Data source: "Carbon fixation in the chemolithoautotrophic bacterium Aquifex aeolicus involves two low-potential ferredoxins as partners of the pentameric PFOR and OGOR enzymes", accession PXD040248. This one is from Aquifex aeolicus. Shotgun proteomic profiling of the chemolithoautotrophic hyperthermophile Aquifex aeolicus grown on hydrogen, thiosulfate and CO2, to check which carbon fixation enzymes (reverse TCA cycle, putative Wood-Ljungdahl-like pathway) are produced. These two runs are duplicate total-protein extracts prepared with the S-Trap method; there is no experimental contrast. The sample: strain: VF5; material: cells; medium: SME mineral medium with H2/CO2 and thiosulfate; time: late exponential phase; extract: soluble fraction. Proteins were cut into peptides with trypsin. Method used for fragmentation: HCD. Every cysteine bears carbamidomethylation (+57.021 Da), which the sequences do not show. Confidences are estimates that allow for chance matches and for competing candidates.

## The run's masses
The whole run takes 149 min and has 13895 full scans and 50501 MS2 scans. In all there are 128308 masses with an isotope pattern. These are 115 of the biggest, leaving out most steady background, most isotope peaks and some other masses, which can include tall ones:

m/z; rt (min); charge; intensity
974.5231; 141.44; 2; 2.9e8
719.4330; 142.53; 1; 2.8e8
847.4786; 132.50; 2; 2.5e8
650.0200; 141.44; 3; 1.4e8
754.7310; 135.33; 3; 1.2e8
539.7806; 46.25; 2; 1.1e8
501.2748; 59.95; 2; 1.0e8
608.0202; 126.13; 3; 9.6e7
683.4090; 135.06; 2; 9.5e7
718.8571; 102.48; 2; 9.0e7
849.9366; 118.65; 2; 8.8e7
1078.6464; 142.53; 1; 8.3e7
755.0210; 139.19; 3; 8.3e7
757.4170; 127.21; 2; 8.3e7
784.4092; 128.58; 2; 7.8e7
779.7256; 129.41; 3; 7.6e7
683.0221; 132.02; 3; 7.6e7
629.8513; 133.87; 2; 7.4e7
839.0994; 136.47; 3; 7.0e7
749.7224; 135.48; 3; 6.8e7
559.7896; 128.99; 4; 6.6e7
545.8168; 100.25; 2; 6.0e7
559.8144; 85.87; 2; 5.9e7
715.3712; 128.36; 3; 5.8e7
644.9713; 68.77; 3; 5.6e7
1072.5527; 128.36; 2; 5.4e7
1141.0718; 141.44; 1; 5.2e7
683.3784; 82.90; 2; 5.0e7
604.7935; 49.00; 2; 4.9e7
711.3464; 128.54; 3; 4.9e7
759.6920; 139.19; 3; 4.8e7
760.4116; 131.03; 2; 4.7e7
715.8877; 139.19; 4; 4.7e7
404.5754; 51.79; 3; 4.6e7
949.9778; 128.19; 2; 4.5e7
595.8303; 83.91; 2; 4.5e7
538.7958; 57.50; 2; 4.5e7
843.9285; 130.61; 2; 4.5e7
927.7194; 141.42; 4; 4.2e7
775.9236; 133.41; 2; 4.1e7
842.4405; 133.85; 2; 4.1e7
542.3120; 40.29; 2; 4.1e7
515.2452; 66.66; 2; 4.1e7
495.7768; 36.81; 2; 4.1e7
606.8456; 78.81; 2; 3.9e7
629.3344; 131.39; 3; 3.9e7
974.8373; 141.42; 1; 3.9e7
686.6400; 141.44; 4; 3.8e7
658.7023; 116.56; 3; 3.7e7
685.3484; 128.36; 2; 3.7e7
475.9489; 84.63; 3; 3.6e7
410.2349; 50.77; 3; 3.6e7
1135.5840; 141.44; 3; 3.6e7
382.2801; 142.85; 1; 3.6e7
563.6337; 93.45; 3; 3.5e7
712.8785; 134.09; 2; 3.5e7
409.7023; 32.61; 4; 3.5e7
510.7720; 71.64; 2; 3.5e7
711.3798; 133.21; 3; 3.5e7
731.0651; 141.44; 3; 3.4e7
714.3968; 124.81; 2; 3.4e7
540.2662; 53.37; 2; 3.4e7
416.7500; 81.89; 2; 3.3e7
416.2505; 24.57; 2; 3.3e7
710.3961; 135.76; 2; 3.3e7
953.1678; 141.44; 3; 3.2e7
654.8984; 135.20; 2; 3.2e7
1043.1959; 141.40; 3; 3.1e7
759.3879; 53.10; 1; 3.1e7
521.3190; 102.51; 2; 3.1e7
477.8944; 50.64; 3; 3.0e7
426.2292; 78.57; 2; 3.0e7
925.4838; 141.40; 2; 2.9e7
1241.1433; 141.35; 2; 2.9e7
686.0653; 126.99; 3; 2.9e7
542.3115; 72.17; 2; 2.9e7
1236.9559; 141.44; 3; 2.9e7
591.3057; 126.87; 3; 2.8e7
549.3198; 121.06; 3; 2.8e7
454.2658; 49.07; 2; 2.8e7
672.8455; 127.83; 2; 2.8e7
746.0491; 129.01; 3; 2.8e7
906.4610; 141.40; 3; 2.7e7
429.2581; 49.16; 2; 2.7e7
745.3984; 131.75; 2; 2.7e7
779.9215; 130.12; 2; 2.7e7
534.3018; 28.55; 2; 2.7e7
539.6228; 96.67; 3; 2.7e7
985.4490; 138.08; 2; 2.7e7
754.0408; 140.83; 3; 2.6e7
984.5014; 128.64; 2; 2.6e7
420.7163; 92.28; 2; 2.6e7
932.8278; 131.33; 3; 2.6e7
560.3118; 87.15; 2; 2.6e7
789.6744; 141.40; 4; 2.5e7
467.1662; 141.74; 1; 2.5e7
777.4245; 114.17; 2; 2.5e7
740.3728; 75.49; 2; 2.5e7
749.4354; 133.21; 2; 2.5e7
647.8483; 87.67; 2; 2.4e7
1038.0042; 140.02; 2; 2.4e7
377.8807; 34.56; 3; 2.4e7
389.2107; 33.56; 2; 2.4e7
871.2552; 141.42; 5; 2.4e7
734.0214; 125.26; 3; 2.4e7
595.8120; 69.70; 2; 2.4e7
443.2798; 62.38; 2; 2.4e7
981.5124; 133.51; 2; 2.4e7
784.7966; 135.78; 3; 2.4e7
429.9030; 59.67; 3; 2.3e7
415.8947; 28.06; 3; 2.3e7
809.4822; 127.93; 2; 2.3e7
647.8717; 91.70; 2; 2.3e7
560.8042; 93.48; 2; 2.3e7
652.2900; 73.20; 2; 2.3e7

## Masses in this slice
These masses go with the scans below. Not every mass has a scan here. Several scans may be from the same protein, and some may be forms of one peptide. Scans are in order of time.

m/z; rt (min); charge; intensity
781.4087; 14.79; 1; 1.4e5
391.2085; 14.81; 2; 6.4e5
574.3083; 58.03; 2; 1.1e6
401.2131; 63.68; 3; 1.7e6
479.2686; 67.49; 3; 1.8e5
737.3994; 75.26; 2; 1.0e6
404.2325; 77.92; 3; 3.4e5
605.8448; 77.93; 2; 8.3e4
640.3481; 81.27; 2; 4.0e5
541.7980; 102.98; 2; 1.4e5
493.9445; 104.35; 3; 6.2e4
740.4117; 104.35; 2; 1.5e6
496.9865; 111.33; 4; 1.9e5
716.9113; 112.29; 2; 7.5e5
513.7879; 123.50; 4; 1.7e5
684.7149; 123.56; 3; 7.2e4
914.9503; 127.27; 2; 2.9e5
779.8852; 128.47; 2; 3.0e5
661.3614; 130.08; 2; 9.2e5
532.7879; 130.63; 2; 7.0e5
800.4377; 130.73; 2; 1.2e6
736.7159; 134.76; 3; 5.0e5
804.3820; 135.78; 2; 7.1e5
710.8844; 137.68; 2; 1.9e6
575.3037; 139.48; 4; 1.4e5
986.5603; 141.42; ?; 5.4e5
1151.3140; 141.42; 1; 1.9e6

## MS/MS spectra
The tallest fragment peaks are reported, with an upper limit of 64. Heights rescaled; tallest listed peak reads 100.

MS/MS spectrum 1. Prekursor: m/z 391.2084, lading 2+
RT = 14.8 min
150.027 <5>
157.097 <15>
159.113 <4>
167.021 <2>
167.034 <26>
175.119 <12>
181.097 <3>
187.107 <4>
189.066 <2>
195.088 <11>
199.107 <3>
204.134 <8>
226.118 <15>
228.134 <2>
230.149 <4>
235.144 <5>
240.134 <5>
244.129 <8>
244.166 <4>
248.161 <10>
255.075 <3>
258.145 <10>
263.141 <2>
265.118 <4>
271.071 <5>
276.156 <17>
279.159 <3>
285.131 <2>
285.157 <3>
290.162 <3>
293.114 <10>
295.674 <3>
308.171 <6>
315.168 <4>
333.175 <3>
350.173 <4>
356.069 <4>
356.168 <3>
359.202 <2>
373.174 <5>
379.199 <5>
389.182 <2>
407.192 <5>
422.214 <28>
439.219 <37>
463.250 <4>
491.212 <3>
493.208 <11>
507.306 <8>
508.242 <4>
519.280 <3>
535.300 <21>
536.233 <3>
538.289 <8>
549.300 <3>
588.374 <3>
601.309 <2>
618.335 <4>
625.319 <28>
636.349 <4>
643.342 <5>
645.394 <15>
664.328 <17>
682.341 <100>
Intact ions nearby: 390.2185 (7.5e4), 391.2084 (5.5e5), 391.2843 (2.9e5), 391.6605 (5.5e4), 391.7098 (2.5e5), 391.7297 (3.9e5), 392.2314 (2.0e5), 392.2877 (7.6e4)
Fragment ions: 682.341 y6+, 439.219 y3+, 625.319 y5+, 276.156 y2+, 664.328 y6-H2O+, 157.097 b2+, 226.118 b3-H2O+, 293.114 internal YE, 258.145 y2-H2O+, 244.129 b3+, 538.289 y4+, 235.144 internal VY-CO, 407.192 internal GSVY, 159.113 internal SV-CO, 187.107 internal SV, 350.173 internal SVY, 265.118 internal YE-CO, 263.141 internal VY
ID: VGSVYEK 0.99
Source protein: Processing protease (mpp, O67308)
Further peaks fit a co-eluting peptide: HGINLTK (2+, m/z 391.73): 195.088 b2+, 248.161 y2+, 308.171 b3+, 422.214 b4+, 535.300 b5+, 588.374 y5+, 636.349 b6+, 645.394 y6+

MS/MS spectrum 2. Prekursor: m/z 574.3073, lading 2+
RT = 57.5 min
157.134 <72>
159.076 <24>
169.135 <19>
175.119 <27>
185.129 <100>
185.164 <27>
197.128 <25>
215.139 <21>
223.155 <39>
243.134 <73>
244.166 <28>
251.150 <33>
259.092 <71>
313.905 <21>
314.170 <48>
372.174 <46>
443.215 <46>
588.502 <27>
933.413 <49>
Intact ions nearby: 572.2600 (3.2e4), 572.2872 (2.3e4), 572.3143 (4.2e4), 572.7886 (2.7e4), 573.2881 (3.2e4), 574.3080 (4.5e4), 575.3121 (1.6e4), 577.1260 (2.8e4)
Fragment ions: -
ID: unassigned

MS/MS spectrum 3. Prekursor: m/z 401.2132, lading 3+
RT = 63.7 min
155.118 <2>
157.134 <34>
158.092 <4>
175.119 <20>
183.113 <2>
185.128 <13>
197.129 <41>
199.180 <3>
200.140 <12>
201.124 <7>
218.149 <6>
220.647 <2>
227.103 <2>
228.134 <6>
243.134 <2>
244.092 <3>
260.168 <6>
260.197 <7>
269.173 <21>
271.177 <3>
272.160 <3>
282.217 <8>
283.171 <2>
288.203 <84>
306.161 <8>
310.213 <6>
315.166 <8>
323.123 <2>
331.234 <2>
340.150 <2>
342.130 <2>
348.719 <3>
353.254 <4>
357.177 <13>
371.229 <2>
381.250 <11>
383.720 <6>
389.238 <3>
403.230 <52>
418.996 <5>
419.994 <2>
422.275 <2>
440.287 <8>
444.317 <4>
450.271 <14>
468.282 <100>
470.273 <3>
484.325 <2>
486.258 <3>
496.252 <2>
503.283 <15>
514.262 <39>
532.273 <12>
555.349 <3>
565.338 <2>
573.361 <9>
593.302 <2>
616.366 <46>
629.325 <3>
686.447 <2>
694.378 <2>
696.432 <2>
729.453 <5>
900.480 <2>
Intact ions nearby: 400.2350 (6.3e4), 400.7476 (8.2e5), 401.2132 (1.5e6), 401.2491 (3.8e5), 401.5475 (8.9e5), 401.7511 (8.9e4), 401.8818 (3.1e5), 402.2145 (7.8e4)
Fragment ions: 468.282 b5+, 288.203 y2+, 403.230 y3+, 157.134 internal IA-CO, 175.119 y1+, 450.271 b5-H2O+, 185.128 internal IA, 381.250 b4+, 440.287 a5+, 158.092 y1-NH3+, 353.254 a4+, 271.177 y2-NH3+
ID: VIAPSEMADLR 0.95
Source protein: 3-dehydroquinate synthase homolog (EYH37_04910, A0A9D0YPU0)

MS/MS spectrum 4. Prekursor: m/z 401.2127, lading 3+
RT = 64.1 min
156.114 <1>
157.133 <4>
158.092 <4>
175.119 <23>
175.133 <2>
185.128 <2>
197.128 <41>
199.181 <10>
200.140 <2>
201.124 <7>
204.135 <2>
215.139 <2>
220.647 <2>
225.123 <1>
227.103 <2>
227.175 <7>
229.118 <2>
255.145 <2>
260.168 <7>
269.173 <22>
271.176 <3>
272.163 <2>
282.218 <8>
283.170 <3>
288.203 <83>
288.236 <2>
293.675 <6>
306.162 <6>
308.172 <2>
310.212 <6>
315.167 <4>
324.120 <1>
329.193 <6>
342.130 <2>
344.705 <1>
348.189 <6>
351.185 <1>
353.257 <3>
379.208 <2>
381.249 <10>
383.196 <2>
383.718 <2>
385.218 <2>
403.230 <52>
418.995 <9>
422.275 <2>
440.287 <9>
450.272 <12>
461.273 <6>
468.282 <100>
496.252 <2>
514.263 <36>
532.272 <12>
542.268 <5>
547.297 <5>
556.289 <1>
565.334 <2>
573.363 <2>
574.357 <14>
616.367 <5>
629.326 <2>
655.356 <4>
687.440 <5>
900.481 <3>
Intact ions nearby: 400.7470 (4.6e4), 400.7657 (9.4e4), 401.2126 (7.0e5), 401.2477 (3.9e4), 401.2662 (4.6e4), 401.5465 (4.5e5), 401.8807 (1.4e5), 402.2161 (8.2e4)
The same precursor as scan 3 and at about the same time. Recurring here: scan 3's b4+, b5+, y1+, y2+ and y3+.
Fragment ions: 468.282 b5+, 288.203 y2+, 403.230 y3+, 175.119 y1+, 450.272 b5-H2O+, 381.249 b4+, 440.287 a5+, 201.124 internal DL-CO, 157.133 internal IA-CO, 158.092 y1-NH3+, 271.176 y2-NH3+, 353.257 a4+, 229.118 internal DL, 385.218 y3-H2O+, 185.128 internal IA
ID: VIAPSEMADLR 0.90
Source protein: 3-dehydroquinate synthase homolog (EYH37_04910, A0A9D0YPU0)
Further peaks fit a co-eluting peptide: ILILSGGK (2+, m/z 400.77): 204.135 y2+, 227.175 b2+, 348.189 y4+, 461.273 y5+, 574.357 y6+, 687.440 y7+

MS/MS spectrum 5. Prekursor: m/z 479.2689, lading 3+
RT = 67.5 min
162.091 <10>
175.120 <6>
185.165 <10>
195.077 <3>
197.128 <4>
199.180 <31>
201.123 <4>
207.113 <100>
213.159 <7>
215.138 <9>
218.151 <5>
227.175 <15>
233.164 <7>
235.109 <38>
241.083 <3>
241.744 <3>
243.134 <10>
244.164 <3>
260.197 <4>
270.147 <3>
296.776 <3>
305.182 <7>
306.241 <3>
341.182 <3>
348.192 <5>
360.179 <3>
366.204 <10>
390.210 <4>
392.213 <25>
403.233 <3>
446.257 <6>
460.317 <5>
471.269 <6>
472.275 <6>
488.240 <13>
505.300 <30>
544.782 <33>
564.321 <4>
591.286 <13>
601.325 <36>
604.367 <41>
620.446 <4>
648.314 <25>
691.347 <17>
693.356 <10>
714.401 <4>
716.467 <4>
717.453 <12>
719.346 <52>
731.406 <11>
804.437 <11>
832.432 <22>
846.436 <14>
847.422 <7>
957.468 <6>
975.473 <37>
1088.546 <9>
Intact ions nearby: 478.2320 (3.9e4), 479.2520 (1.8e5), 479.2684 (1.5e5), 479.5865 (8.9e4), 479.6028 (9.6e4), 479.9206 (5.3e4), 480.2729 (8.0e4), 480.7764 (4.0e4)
Fragment ions: 719.346 b7+, 604.367 y6+, 601.325 b12-NH3++, 505.300 y5+, 648.314 b6+, 392.213 y4+, 832.432 b8+, 591.286 b5+, 717.453 y7+, 804.437 a8+, 305.182 y3+, 218.151 y2+, 201.123 y2-NH3+, 360.179 b7++
ID: RYVGDGAIVLSSAK 0.99
Source protein: Probable GTP-binding protein EngB (engB, O67679)
Further peaks fit a co-eluting peptide: SFLIEDERPTTK (3+, m/z 479.25): 235.109 b2+, 348.192 b3+, 731.406 y6+, 846.436 y7+, 975.473 y8+

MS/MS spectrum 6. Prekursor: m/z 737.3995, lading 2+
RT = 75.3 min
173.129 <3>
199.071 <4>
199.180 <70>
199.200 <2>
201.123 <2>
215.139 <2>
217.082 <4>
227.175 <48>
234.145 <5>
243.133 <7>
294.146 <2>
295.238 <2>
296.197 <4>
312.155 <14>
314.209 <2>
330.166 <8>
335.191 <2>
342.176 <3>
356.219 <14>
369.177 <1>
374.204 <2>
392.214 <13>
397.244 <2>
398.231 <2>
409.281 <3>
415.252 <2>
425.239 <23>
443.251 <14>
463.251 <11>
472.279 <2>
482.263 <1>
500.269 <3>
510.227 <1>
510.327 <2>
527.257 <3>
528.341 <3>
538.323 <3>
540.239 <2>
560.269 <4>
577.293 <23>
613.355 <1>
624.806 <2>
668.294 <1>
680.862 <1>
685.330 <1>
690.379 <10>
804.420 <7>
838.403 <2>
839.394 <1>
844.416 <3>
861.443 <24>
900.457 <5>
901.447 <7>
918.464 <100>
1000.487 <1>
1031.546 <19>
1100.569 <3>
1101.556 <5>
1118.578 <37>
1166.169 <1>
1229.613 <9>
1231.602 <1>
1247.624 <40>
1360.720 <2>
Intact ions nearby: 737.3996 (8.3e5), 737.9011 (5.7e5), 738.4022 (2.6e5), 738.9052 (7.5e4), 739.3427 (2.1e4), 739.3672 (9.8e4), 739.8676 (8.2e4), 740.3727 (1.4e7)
Fragment ions: 918.464 y10+, 199.180 a2+, 227.175 b2+, 1247.624 y13+, 1118.578 y12+, 861.443 y9+, 577.293 y6+, 425.239 b4-H2O+, 1031.546 y11+, 443.251 b4+, 312.155 internal IES-H2O, 356.219 b3+, 392.214 y4+, 463.251 y5+, 690.379 y7+, 1229.613 y13-H2O+, 330.166 internal IES, 243.133 internal IE, 804.420 y8+, 234.145 y2+, 900.457 y10-H2O+, 1101.556 y12-NH3+, 217.082 internal ES, 560.269 y6-NH3+, 199.071 internal ES-H2O, 538.323 b5-H2O+, 1100.569 y12-H2O+, 173.129 internal SL-CO, 342.176 internal NIN, 844.416 y9-NH3+, 335.191 y3+, 215.139 internal IE-CO, 201.123 internal SL, 374.204 y4-H2O+, 680.862 y14++, 613.355 b6+
ID: IIESLGGNINAGTSK 0.99
Source protein: Processing protease (mpp, O67308)

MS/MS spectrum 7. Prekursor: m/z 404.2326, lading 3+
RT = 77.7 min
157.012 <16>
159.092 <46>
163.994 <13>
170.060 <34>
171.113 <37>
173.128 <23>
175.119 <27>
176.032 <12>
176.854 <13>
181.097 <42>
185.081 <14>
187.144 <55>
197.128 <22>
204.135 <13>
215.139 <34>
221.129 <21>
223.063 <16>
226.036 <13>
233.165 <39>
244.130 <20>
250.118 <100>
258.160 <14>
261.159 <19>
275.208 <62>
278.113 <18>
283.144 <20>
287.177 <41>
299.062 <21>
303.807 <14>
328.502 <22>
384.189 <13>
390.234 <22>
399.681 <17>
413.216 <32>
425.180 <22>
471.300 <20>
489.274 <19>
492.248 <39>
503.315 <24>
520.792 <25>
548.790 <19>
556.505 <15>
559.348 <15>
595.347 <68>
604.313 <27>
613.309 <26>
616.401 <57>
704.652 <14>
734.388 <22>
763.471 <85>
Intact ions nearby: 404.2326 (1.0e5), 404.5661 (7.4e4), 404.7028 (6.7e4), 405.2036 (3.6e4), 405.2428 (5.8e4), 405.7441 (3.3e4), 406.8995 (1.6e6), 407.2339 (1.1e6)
Fragment ions: 763.471 y6+, 275.208 y2+, 616.401 y5+, 171.113 b2+, 520.792 y8++, 503.315 y4+, 425.180 internal NYF, 390.234 y3+, 489.274 internal FLLD
ID: AVNYFLLDKK 0.99
Source protein: Probable GTP-binding protein EngB (engB, O67679)

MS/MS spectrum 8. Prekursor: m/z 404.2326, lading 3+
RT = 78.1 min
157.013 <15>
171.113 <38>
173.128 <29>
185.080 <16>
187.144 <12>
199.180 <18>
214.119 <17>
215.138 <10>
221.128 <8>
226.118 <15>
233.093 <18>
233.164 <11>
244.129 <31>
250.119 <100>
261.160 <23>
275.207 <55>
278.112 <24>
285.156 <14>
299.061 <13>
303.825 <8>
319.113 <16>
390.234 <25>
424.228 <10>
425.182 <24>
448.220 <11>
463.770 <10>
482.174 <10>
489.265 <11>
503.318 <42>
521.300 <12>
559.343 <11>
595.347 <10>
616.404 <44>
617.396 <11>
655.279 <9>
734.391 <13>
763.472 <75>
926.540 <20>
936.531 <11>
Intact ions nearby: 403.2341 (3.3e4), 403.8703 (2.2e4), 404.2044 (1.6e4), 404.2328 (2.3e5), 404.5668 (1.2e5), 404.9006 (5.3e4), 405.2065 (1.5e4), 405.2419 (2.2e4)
Same precursor as scan 7 and at about the same time. The peaks in common include scan 7's b2+, y2+, y3+, y4+, y5+ and y6+.
Fragment ions: 763.472 y6+, 275.207 y2+, 616.404 y5+, 503.318 y4+, 171.113 b2+, 390.234 y3+, 425.182 internal NYF, 926.540 y7+, 285.156 b3+, 448.220 b4+, 463.770 y7++
ID: AVNYFLLDKK 0.99
Source protein: Probable GTP-binding protein EngB (engB, O67679)

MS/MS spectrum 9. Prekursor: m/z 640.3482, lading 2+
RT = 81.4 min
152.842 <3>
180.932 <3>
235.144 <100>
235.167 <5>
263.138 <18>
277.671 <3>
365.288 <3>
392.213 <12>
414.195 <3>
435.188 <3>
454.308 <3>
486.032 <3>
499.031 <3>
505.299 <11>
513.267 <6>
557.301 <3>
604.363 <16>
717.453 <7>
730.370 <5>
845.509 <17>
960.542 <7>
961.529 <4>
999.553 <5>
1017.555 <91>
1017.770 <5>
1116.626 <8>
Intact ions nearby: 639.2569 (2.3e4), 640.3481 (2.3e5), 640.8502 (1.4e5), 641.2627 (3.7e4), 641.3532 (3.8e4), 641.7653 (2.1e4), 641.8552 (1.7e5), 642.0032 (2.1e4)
Relative to scan 5, the neutral mass is about 156.10 Da lighter. Shared peaks include scan 5's y4+, y5+, y6+ and y7+. Shifted by that mass: that scan's b5+ to 435.188 (b4+ here).
Fragment ions: 235.144 a2+, 1017.555 y11+, 263.138 b2+, 845.509 y9+, 604.363 y6+, 392.213 y4+, 505.299 y5+, 1116.626 y12+, 960.542 y10+, 717.453 y7+, 999.553 y11-H2O+, 435.188 b4+
ID: YVGDGAIVLSSAK 0.99
Source protein: Probable GTP-binding protein EngB (engB, O67679)

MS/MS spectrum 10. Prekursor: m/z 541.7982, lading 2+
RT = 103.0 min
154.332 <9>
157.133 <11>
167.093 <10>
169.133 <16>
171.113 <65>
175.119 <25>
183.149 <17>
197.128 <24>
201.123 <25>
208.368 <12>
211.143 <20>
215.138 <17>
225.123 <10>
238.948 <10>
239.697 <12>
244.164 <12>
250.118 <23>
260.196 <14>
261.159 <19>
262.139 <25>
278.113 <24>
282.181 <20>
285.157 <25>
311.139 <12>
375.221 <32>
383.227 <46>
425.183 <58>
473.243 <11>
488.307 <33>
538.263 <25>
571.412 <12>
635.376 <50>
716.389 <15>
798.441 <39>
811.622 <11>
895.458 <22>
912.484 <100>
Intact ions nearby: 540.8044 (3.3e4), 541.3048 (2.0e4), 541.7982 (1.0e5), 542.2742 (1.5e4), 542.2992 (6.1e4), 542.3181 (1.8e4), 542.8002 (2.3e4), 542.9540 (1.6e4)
Against scan 7, the neutral mass is about 128.09 Da lighter. Shared peaks include scan 7's b2+. Shifted by that mass: that scan's y3+ to 262.139 (y2+ here), y4+ to 375.221 (y3+ here), y5+ to 488.307 (y4+ here), y6+ to 635.376 (y5+ here).
Fragment ions: 912.484 y7+, 171.113 b2+, 425.183 internal NYF, 635.376 y5+, 798.441 y6+, 488.307 y4+, 375.221 y3+, 262.139 y2+, 285.157 b3+, 538.263 internal NYFL, 278.113 internal NY, 250.118 internal NY-CO, 895.458 y7-NH3+, 261.159 internal FL, 311.139 internal YF
ID: AVNYFLLDK 0.99
Source protein: Probable GTP-binding protein EngB (engB, O67679)

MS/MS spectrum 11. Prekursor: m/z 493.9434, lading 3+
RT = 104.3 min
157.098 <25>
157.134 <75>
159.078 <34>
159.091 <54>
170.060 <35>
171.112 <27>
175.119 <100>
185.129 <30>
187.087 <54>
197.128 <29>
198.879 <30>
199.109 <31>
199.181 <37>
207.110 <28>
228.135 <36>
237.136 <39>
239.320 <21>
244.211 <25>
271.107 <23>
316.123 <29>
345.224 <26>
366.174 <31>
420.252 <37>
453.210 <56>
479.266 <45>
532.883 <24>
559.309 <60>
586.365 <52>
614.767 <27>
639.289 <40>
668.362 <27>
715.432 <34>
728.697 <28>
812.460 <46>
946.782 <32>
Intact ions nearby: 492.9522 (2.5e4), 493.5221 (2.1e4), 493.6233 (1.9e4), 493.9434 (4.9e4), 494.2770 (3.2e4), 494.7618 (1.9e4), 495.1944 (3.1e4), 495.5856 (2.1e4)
Fragment ions: 175.119 y1+, 586.365 y5+, 812.460 y7+, 228.135 b2+, 668.362 b6+, 345.224 y3+
ID: VQIPTEPEQIGIR 0.90
Source protein: Processing protease (mpp, O67308)

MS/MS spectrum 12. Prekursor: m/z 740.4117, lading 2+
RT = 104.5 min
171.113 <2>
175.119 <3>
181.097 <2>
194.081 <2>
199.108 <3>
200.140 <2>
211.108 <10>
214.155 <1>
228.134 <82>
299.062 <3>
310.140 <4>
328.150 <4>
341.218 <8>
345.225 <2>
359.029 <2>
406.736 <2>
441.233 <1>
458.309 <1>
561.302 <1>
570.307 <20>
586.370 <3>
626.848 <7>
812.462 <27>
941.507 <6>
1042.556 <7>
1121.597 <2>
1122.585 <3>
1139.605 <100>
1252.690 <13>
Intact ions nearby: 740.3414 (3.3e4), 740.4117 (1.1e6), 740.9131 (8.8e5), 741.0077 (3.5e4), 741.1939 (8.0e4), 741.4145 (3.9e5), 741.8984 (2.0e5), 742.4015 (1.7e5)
Same neutral mass as scan 11, in a different charge state and at about the same time. Recurring here: scan 11's b2+, y1+, y3+, y5+ and y7+.
Fragment ions: 1139.605 y10+, 228.134 b2+, 812.462 y7+, 570.307 y10++, 1252.690 y11+, 211.108 b2-NH3+, 341.218 b3+, 1042.556 y9+, 626.848 y11++, 941.507 y8+, 310.140 internal PTE-H2O, 328.150 internal PTE, 175.119 y1+, 199.108 internal PT, 1122.585 y10-NH3+, 586.370 y5+, 1121.597 y10-H2O+, 406.736 y7++, 345.225 y3+, 181.097 internal PT-H2O, 171.113 internal IG, 200.140 a2+, 561.302 y10-H2O++, 458.309 y4+, 441.233 internal IPTE
ID: VQIPTEPEQIGIR 0.99
Source protein: Processing protease (mpp, O67308)

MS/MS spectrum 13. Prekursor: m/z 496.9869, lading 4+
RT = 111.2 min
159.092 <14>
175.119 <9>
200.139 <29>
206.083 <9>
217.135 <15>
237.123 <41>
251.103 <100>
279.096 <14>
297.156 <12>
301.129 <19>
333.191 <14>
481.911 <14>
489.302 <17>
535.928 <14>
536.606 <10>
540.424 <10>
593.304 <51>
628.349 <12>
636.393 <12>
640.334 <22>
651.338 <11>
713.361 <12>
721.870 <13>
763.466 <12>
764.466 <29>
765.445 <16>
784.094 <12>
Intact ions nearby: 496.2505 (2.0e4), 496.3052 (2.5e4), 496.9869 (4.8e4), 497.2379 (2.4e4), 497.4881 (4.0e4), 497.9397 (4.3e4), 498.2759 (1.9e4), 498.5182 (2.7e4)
Fragment ions: 251.103 a2+, 593.304 y4+, 640.334 y10++, 301.129 internal YH, 333.191 y2+, 279.096 b2+, 535.928 y12+++, 159.092 immonium W, 721.870 y11++, 297.156 y4++
ID: DYTYYHVEIAHPYWK 0.90
Source protein: Processing protease (mpp, O67308)

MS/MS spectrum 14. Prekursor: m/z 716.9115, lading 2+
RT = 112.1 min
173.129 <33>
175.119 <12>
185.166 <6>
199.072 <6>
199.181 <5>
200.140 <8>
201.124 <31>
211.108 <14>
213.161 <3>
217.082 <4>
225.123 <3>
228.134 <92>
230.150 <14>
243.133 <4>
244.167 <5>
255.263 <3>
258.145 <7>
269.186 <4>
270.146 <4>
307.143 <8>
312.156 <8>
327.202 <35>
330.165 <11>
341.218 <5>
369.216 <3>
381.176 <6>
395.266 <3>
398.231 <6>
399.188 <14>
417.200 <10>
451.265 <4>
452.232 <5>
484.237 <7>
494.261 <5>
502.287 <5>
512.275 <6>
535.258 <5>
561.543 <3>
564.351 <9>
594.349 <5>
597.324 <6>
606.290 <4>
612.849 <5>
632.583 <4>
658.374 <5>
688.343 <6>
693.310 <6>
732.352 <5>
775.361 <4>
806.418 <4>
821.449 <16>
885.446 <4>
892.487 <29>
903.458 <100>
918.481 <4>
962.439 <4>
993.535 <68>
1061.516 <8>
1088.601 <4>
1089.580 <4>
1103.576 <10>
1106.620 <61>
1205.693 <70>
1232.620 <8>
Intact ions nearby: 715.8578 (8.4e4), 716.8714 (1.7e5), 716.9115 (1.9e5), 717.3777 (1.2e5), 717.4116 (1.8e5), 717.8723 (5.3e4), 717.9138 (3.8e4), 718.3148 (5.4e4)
Fragment ions: 228.134 b2+, 1205.693 y10+, 993.535 y8+, 1106.620 y9+, 327.202 b3+, 892.487 y7+, 821.449 y6+, 211.108 b2-NH3+, 175.119 y1+, 564.351 y4+, 200.140 a2+, 185.166 internal VL-CO, 658.374 y11-H2O++, 341.218 internal QVL, 243.133 internal EL, 451.265 y3+, 1088.601 y9-H2O+, 213.161 internal VL, 225.123 internal EL-H2O
ID: VQVLTAQELYIR 0.99
Source protein: Processing protease (mpp, O67308)

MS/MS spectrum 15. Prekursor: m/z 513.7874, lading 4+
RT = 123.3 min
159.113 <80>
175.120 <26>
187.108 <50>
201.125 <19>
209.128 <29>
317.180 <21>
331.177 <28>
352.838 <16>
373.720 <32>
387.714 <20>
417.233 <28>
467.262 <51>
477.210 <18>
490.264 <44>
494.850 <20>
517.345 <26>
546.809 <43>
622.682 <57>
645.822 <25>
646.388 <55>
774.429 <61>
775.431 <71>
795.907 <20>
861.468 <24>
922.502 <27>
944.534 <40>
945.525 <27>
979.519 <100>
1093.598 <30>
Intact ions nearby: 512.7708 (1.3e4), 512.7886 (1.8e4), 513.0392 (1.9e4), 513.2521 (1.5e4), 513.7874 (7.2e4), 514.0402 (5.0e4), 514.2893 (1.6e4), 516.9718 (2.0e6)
Fragment ions: 979.519 y8+, 159.113 a2+, 775.431 y6+, 774.429 internal PYRFPI, 622.682 y15+++, 646.388 y5+, 467.262 y15++++, 187.108 b2+, 490.264 y8++, 546.809 y9++, 922.502 y7+, 517.345 y4+
ID: VSPYRFPIIGFEETIRK 0.90
Source protein: Processing protease (mpp, O67308)

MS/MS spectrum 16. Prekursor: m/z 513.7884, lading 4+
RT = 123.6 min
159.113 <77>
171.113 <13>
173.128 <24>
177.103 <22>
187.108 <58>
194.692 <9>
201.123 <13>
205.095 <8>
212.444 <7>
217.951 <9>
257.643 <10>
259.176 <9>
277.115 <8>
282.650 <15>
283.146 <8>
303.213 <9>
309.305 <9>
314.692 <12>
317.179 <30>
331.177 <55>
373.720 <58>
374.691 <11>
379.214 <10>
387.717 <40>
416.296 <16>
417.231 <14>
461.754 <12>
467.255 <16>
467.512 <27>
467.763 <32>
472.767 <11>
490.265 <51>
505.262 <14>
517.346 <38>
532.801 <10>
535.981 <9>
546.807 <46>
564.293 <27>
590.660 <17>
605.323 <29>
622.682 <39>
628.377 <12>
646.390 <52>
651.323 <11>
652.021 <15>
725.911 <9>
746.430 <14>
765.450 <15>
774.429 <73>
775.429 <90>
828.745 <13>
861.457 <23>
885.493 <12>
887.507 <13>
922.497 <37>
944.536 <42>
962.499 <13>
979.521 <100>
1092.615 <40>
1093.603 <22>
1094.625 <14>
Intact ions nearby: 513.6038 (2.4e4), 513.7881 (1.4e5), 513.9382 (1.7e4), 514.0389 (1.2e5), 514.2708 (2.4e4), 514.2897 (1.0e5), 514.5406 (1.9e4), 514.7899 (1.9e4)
The same precursor as scan 15 and at about the same time. Shared peaks include that scan's y4+, y5+, y6+, y7+, y8+, y8++, y9++ and y15+++.
Fragment ions: 979.521 y8+, 775.429 y6+, 159.113 a2+, 774.429 internal PYRFPI, 187.108 b2+, 646.390 y5+, 490.265 y8++, 546.807 y9++, 1092.615 y9+, 622.682 y15+++, 517.346 y4+, 922.497 y7+, 564.293 internal PYRF, 177.103 internal GF-CO, 416.296 y3+, 962.499 y8-NH3+, 171.113 internal IG, 461.754 y7++, 314.692 y5-H2O++, 628.377 y5-H2O+, 379.214 y6-H2O++, 303.213 y2+, 535.981 y13+++, 259.176 y4++, 205.095 internal GF
ID: VSPYRFPIIGFEETIRK 0.99
Source protein: Processing protease (mpp, O67308)

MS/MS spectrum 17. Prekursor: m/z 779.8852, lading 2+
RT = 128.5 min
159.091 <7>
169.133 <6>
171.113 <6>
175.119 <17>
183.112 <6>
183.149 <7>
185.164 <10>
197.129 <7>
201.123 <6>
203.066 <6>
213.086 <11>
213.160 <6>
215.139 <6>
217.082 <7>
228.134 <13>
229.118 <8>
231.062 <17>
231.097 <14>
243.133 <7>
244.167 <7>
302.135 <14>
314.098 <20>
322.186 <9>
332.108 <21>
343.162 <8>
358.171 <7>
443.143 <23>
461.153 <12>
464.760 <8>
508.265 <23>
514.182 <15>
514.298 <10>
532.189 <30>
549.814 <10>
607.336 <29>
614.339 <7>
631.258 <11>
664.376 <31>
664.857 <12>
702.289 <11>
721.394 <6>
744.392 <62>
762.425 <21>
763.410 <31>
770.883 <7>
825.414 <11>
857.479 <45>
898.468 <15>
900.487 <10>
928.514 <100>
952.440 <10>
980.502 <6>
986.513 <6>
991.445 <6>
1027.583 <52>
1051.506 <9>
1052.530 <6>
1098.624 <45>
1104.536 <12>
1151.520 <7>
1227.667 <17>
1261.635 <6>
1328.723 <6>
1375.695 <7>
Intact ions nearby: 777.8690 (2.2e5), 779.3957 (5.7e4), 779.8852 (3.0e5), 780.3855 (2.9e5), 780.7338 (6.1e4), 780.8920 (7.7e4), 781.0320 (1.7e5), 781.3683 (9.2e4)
Fragment ions: 928.514 y7+, 744.392 y5+, 1027.583 y8+, 1098.624 y9+, 857.479 y6+, 532.189 b5+, 607.336 y4+, 508.265 y3+, 443.143 b4-H2O+, 332.108 b3+, 314.098 b3-H2O+, 1227.667 y10+, 175.119 y1+, 231.062 b2+, 514.182 b5-H2O+, 231.097 internal TE, 302.135 internal TEA, 461.153 b4+, 664.857 y11++, 631.258 b6+, 702.289 b7+, 213.086 internal TE-H2O, 514.298 y8++, 952.440 b9+, 549.814 y9++, 322.186 y2+, 1051.506 b10+, 464.760 y7++, 159.091 immonium W, 614.339 y10++, 217.082 internal DT, 770.883 precursor-H2O++, 171.113 internal AV, 1328.723 y11+, 203.066 a2+
ID: DDTEAVALHVWFR 0.99
Source protein: Processing protease (mpp, O67308)

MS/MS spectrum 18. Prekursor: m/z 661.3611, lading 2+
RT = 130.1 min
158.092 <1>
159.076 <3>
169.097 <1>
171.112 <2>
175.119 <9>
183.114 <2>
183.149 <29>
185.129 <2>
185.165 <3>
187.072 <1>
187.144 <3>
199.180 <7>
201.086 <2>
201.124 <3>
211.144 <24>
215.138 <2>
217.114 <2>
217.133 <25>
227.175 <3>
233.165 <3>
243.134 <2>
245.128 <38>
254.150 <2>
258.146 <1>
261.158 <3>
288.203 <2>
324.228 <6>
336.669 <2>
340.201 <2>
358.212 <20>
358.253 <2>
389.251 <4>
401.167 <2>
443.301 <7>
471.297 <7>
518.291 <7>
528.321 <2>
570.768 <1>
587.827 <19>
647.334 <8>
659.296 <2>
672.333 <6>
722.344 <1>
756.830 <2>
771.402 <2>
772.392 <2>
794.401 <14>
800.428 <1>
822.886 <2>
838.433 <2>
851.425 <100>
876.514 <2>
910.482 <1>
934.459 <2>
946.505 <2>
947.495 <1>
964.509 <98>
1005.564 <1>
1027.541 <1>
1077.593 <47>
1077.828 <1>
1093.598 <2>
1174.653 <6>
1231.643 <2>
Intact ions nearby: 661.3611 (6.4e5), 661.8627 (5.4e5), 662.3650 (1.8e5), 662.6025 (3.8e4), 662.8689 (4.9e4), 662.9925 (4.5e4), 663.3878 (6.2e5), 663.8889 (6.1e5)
Fragment ions: 851.425 y7+, 964.509 y8+, 1077.593 y9+, 245.128 b2+, 183.149 internal PI-CO, 217.133 a2+, 211.144 internal PI, 358.212 b3+, 587.827 y10++, 794.401 y6+, 175.119 y1+, 647.334 y5+, 471.297 b4+, 443.301 a4+, 518.291 y4+, 199.180 internal II-CO, 324.228 internal PII, 1174.653 y10+, 389.251 y3+, 187.144 internal TI-CO, 227.175 internal II, 215.138 internal TI, 340.201 b3-H2O+, 288.203 y2+, 946.505 y8-H2O+, 528.321 b5+, 171.112 internal IG, 158.092 y1-NH3+
ID: FPIIGFEETIR 0.99
Source protein: Processing protease (mpp, O67308)

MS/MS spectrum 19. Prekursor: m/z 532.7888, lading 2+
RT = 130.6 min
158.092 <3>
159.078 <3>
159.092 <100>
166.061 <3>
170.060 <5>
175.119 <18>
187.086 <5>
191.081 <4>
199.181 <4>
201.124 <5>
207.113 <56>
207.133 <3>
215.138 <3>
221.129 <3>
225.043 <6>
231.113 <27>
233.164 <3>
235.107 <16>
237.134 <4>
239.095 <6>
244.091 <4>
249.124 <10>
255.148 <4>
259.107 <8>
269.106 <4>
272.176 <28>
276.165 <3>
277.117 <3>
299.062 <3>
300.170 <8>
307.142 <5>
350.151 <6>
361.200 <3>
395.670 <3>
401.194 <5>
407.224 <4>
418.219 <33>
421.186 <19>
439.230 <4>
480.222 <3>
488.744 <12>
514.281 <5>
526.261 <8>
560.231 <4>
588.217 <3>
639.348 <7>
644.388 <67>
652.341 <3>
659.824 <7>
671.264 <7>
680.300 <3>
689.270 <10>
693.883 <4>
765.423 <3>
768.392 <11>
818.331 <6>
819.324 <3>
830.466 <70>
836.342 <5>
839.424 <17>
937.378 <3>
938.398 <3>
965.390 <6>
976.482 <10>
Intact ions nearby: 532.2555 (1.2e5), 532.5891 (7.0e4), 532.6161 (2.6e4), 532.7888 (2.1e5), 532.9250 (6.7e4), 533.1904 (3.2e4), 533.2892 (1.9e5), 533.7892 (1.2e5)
Fragment ions: 159.092 immonium W, 830.466 y6+, 644.388 y5+, 207.113 a2+, 418.219 y3+, 272.176 internal WI-CO, 421.186 b3+, 175.119 y1+, 235.107 b2+, 300.170 internal WI, 350.151 internal YW, 401.194 y3-NH3+, 514.281 y4-NH3+, 407.224 y6-NH3++, 158.092 y1-NH3+, 361.200 y2+
ID: AYWIIGWR 0.98
Source protein: Processing protease (mpp, O67308)
Further peaks fit a co-eluting peptide: EFGGEVHAEISYTR (3+, m/z 532.25): 276.165 y2+, 277.117 b2+, 439.230 y3+, 526.261 y4+, 639.348 y5+, 768.392 y6+, 839.424 y7+, 976.482 y8+

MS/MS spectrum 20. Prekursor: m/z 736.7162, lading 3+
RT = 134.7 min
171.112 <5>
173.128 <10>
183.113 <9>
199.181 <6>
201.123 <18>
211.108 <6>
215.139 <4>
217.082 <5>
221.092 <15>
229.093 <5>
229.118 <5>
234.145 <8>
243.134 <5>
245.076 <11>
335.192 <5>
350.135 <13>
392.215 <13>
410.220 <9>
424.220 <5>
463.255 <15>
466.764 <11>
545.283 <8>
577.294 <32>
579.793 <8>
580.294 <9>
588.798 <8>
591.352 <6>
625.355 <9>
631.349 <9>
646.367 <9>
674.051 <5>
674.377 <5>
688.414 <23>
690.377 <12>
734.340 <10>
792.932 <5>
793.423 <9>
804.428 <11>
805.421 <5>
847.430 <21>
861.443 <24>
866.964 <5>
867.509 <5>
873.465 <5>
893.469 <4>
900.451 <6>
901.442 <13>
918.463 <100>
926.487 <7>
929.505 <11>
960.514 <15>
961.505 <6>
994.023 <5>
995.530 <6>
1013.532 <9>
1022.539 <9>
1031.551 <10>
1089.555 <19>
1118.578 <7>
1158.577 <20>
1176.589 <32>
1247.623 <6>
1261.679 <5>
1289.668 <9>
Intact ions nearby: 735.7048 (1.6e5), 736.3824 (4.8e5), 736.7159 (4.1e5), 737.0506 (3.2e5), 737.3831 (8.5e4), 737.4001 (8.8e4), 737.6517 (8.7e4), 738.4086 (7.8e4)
Fragment ions: 918.463 y10+, 1176.589 b10+, 577.294 y6+, 861.443 y9+, 847.430 b7+, 1158.577 b10-H2O+, 1089.555 b9+, 201.123 internal SL, 960.514 b8+, 221.092 b2+, 463.255 y5+, 350.135 b3+, 901.442 y10-NH3+, 392.215 y4+, 690.377 y7+, 804.428 y8+, 929.505 y18++, 173.128 internal SL-CO, 1031.551 y11+, 734.340 b6+, 1289.668 b11+, 183.113 internal SL-H2O, 1022.539 y20++, 580.294 b10-H2O++ isotope, 1013.532 y11-H2O+, 545.283 b9++, 579.793 b10-H2O++, 234.145 y2+, 588.798 b10++, 1118.578 y12+, 1247.623 y13+, 900.451 y10-H2O+, 229.093 internal GGN, 243.134 internal EI, 229.118 internal ID, 994.023 y19++, 424.220 b7++, 171.112 internal LG, 217.082 internal ES, 335.192 y3+, 1261.679 a11+, 215.139 internal EI-CO
ID: YGEIDRIIESLGGNINAGTSK picked at isotope +1 0.99
Source protein: Processing protease (mpp, O67308)

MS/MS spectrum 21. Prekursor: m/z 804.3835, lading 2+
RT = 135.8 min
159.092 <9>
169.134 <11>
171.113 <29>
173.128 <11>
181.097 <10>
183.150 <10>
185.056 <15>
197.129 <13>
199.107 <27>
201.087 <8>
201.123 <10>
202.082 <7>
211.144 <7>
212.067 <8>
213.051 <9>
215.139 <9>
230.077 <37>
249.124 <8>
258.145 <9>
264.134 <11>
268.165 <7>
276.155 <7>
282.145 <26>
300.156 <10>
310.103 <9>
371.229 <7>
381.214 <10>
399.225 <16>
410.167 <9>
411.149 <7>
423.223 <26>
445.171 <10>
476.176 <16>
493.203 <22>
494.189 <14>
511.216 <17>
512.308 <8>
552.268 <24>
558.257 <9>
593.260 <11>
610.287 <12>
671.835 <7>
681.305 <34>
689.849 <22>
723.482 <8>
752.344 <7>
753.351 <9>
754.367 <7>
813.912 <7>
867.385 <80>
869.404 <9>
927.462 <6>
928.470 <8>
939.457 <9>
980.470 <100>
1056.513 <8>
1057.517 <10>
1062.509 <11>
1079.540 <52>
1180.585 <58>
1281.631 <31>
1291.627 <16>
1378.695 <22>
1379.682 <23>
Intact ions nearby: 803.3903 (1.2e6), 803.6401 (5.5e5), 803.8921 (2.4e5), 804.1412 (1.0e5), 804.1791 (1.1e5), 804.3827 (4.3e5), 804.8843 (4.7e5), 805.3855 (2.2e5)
Fragment ions: 980.470 y7+, 867.385 y6+, 1180.585 y9+, 1079.540 y8+, 230.077 b2+, 681.305 y5+, 1281.631 y10+, 171.113 internal PT-CO, 199.107 internal PT, 423.223 y3+, 282.145 internal PTT-H2O, 552.268 y4+, 689.849 y11++, 1378.695 y11+, 511.216 b5-H2O+, 399.225 internal PTTV, 610.287 b6-H2O+, 1062.509 y8-NH3+, 173.128 internal TV-CO, 181.097 internal PT-H2O, 201.123 internal TV, 445.171 internal WEE, 300.156 internal PTT, 213.051 b2-NH3+, 258.145 y2-H2O+, 159.092 immonium W, 310.103 b3-NH3+, 410.167 b4-H2O+, 558.257 internal LWEE, 212.067 b2-H2O+, 512.308 internal PTTVL, 1056.513 b9+, 276.155 y2+, 411.149 b4-NH3+, 202.082 a2+, 927.462 b8+
ID: DNPTTVLWEEFEK 0.99
Source protein: Processing protease (mpp, O67308)

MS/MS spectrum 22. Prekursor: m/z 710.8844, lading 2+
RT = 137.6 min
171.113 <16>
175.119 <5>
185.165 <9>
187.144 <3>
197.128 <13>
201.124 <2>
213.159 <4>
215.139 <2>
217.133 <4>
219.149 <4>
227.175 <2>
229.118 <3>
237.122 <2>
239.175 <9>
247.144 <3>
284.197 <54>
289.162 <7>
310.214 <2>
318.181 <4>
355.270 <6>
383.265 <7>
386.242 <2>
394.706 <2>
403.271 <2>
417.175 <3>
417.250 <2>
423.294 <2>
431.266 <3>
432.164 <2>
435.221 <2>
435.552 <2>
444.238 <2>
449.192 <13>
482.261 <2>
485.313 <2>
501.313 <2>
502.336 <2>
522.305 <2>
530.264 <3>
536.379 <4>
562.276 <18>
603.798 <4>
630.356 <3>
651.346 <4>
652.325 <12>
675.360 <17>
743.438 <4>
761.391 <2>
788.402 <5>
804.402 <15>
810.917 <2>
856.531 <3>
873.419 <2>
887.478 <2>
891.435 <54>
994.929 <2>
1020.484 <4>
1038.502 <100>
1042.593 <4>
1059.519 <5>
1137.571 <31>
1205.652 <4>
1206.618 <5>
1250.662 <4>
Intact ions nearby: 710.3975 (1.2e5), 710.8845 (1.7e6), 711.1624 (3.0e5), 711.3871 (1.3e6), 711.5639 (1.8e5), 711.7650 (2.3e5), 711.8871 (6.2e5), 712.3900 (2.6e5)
Fragment ions: 1038.502 y9+, 891.435 y8+, 284.197 b3+, 1137.571 y10+, 562.276 y5+, 675.360 y6+, 171.113 b2+, 804.402 y7+, 449.192 y4+, 185.165 internal LV-CO, 383.265 b4+, 289.162 y3+, 355.270 a4+, 175.119 y1+, 219.149 internal VF-CO, 213.159 internal LV, 1250.662 y11+, 1020.484 y9-H2O+, 247.144 internal VF, 227.175 internal LL, 432.164 y4-NH3+, 873.419 y8-H2O+
ID: GLLVFSEILCGGR 0.99
Source protein: Processing protease (mpp, O67308)

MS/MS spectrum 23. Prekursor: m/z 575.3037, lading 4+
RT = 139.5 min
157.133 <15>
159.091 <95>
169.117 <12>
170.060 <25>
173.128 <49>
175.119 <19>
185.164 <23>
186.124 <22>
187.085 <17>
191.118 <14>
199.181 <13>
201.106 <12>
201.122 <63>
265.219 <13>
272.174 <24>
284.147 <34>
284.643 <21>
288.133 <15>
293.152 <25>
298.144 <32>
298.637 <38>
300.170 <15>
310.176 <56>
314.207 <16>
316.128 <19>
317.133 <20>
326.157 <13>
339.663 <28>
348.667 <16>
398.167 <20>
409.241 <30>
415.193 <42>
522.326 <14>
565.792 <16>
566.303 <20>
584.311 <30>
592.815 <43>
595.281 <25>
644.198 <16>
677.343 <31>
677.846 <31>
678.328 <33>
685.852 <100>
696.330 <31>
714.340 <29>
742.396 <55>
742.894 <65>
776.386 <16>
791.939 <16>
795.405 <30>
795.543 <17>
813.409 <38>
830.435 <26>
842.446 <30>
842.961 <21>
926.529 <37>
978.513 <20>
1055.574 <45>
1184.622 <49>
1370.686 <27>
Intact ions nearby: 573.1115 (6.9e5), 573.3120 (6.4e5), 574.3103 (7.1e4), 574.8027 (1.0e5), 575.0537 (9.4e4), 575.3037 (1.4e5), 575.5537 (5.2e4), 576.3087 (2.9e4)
Fragment ions: 685.852 y10++, 159.091 immonium W, 742.894 y11++ isotope, 201.122 internal TV, 310.176 y2+, 742.396 y11++, 173.128 internal TV-CO, 1184.622 y9+, 1055.574 y8+, 592.815 y9++, 415.193 b4+, 298.637 b6-NH3++, 813.409 b8+, 926.529 y7+, 298.144 b6-H2O++, 677.343 y10-NH3++, 677.846 y10-NH3++ isotope, 696.330 b7-H2O+, 842.446 y13++, 409.241 y3+, 795.405 b8-H2O+, 714.340 b7+, 595.281 b6-H2O+, 293.152 y2-NH3+, 272.174 internal LW-CO, 186.124 b2+, 398.167 b4-NH3+, 316.128 internal WE, 348.667 b7-H2O++, 791.939 y12++, 314.207 internal TVL, 288.133 internal WE-CO, 300.170 internal LW, 522.326 y4+
ID: GKDNPTTVLWEEFEKLVYK picked at isotope +2 0.99
Source protein: Processing protease (mpp, O67308)

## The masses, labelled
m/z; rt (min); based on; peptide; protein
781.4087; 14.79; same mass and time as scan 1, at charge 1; VGSVYEK; mpp
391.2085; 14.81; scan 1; VGSVYEK; mpp
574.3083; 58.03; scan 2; not assigned; -
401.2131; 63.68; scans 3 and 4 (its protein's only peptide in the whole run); VIAPSEMADLR; 3-dehydroquinate synthase homolog (A0A9D0YPU0) (rests on one peptide)
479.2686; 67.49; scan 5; RYVGDGAIVLSSAK; engB
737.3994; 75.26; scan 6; IIESLGGNINAGTSK; mpp
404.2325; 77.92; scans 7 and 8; AVNYFLLDKK; engB
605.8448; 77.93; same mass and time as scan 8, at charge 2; AVNYFLLDKK; engB
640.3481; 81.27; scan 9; YVGDGAIVLSSAK; engB
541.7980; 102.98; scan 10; AVNYFLLDK; engB
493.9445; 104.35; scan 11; VQIPTEPEQIGIR; mpp
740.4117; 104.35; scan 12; VQIPTEPEQIGIR; mpp
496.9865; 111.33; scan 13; DYTYYHVEIAHPYWK; mpp
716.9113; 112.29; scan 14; VQVLTAQELYIR; mpp
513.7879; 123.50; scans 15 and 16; VSPYRFPIIGFEETIRK; mpp
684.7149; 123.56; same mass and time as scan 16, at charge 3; VSPYRFPIIGFEETIRK; mpp
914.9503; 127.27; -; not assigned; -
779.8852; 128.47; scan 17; DDTEAVALHVWFR; mpp
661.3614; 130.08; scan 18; FPIIGFEETIR; mpp
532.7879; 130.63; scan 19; AYWIIGWR; mpp
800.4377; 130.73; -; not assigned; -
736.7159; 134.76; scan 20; YGEIDRIIESLGGNINAGTSK picked at isotope +1; mpp
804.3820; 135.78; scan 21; DNPTTVLWEEFEK; mpp
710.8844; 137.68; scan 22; GLLVFSEILCGGR; mpp
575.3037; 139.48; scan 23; GKDNPTTVLWEEFEKLVYK picked at isotope +2; mpp
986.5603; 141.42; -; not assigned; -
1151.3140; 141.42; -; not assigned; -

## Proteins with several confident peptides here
- Scans 1, 6, 11, 12, 13, 14, 15, 16, 17, 18, 19, 20, 21, 22 and 23: 13 peptides of Processing protease (mpp, O67308). These scans cover residues 13-24, 38-57, 80-115, 149-184, 235-247, 259-266 and 277-289 of its 433 residues.
- Scans 5, 7, 8, 9 and 10: 4 peptides of Probable GTP-binding protein EngB (engB, O67679). These scans cover residues 55-64 and 156-169 of its 183 residues.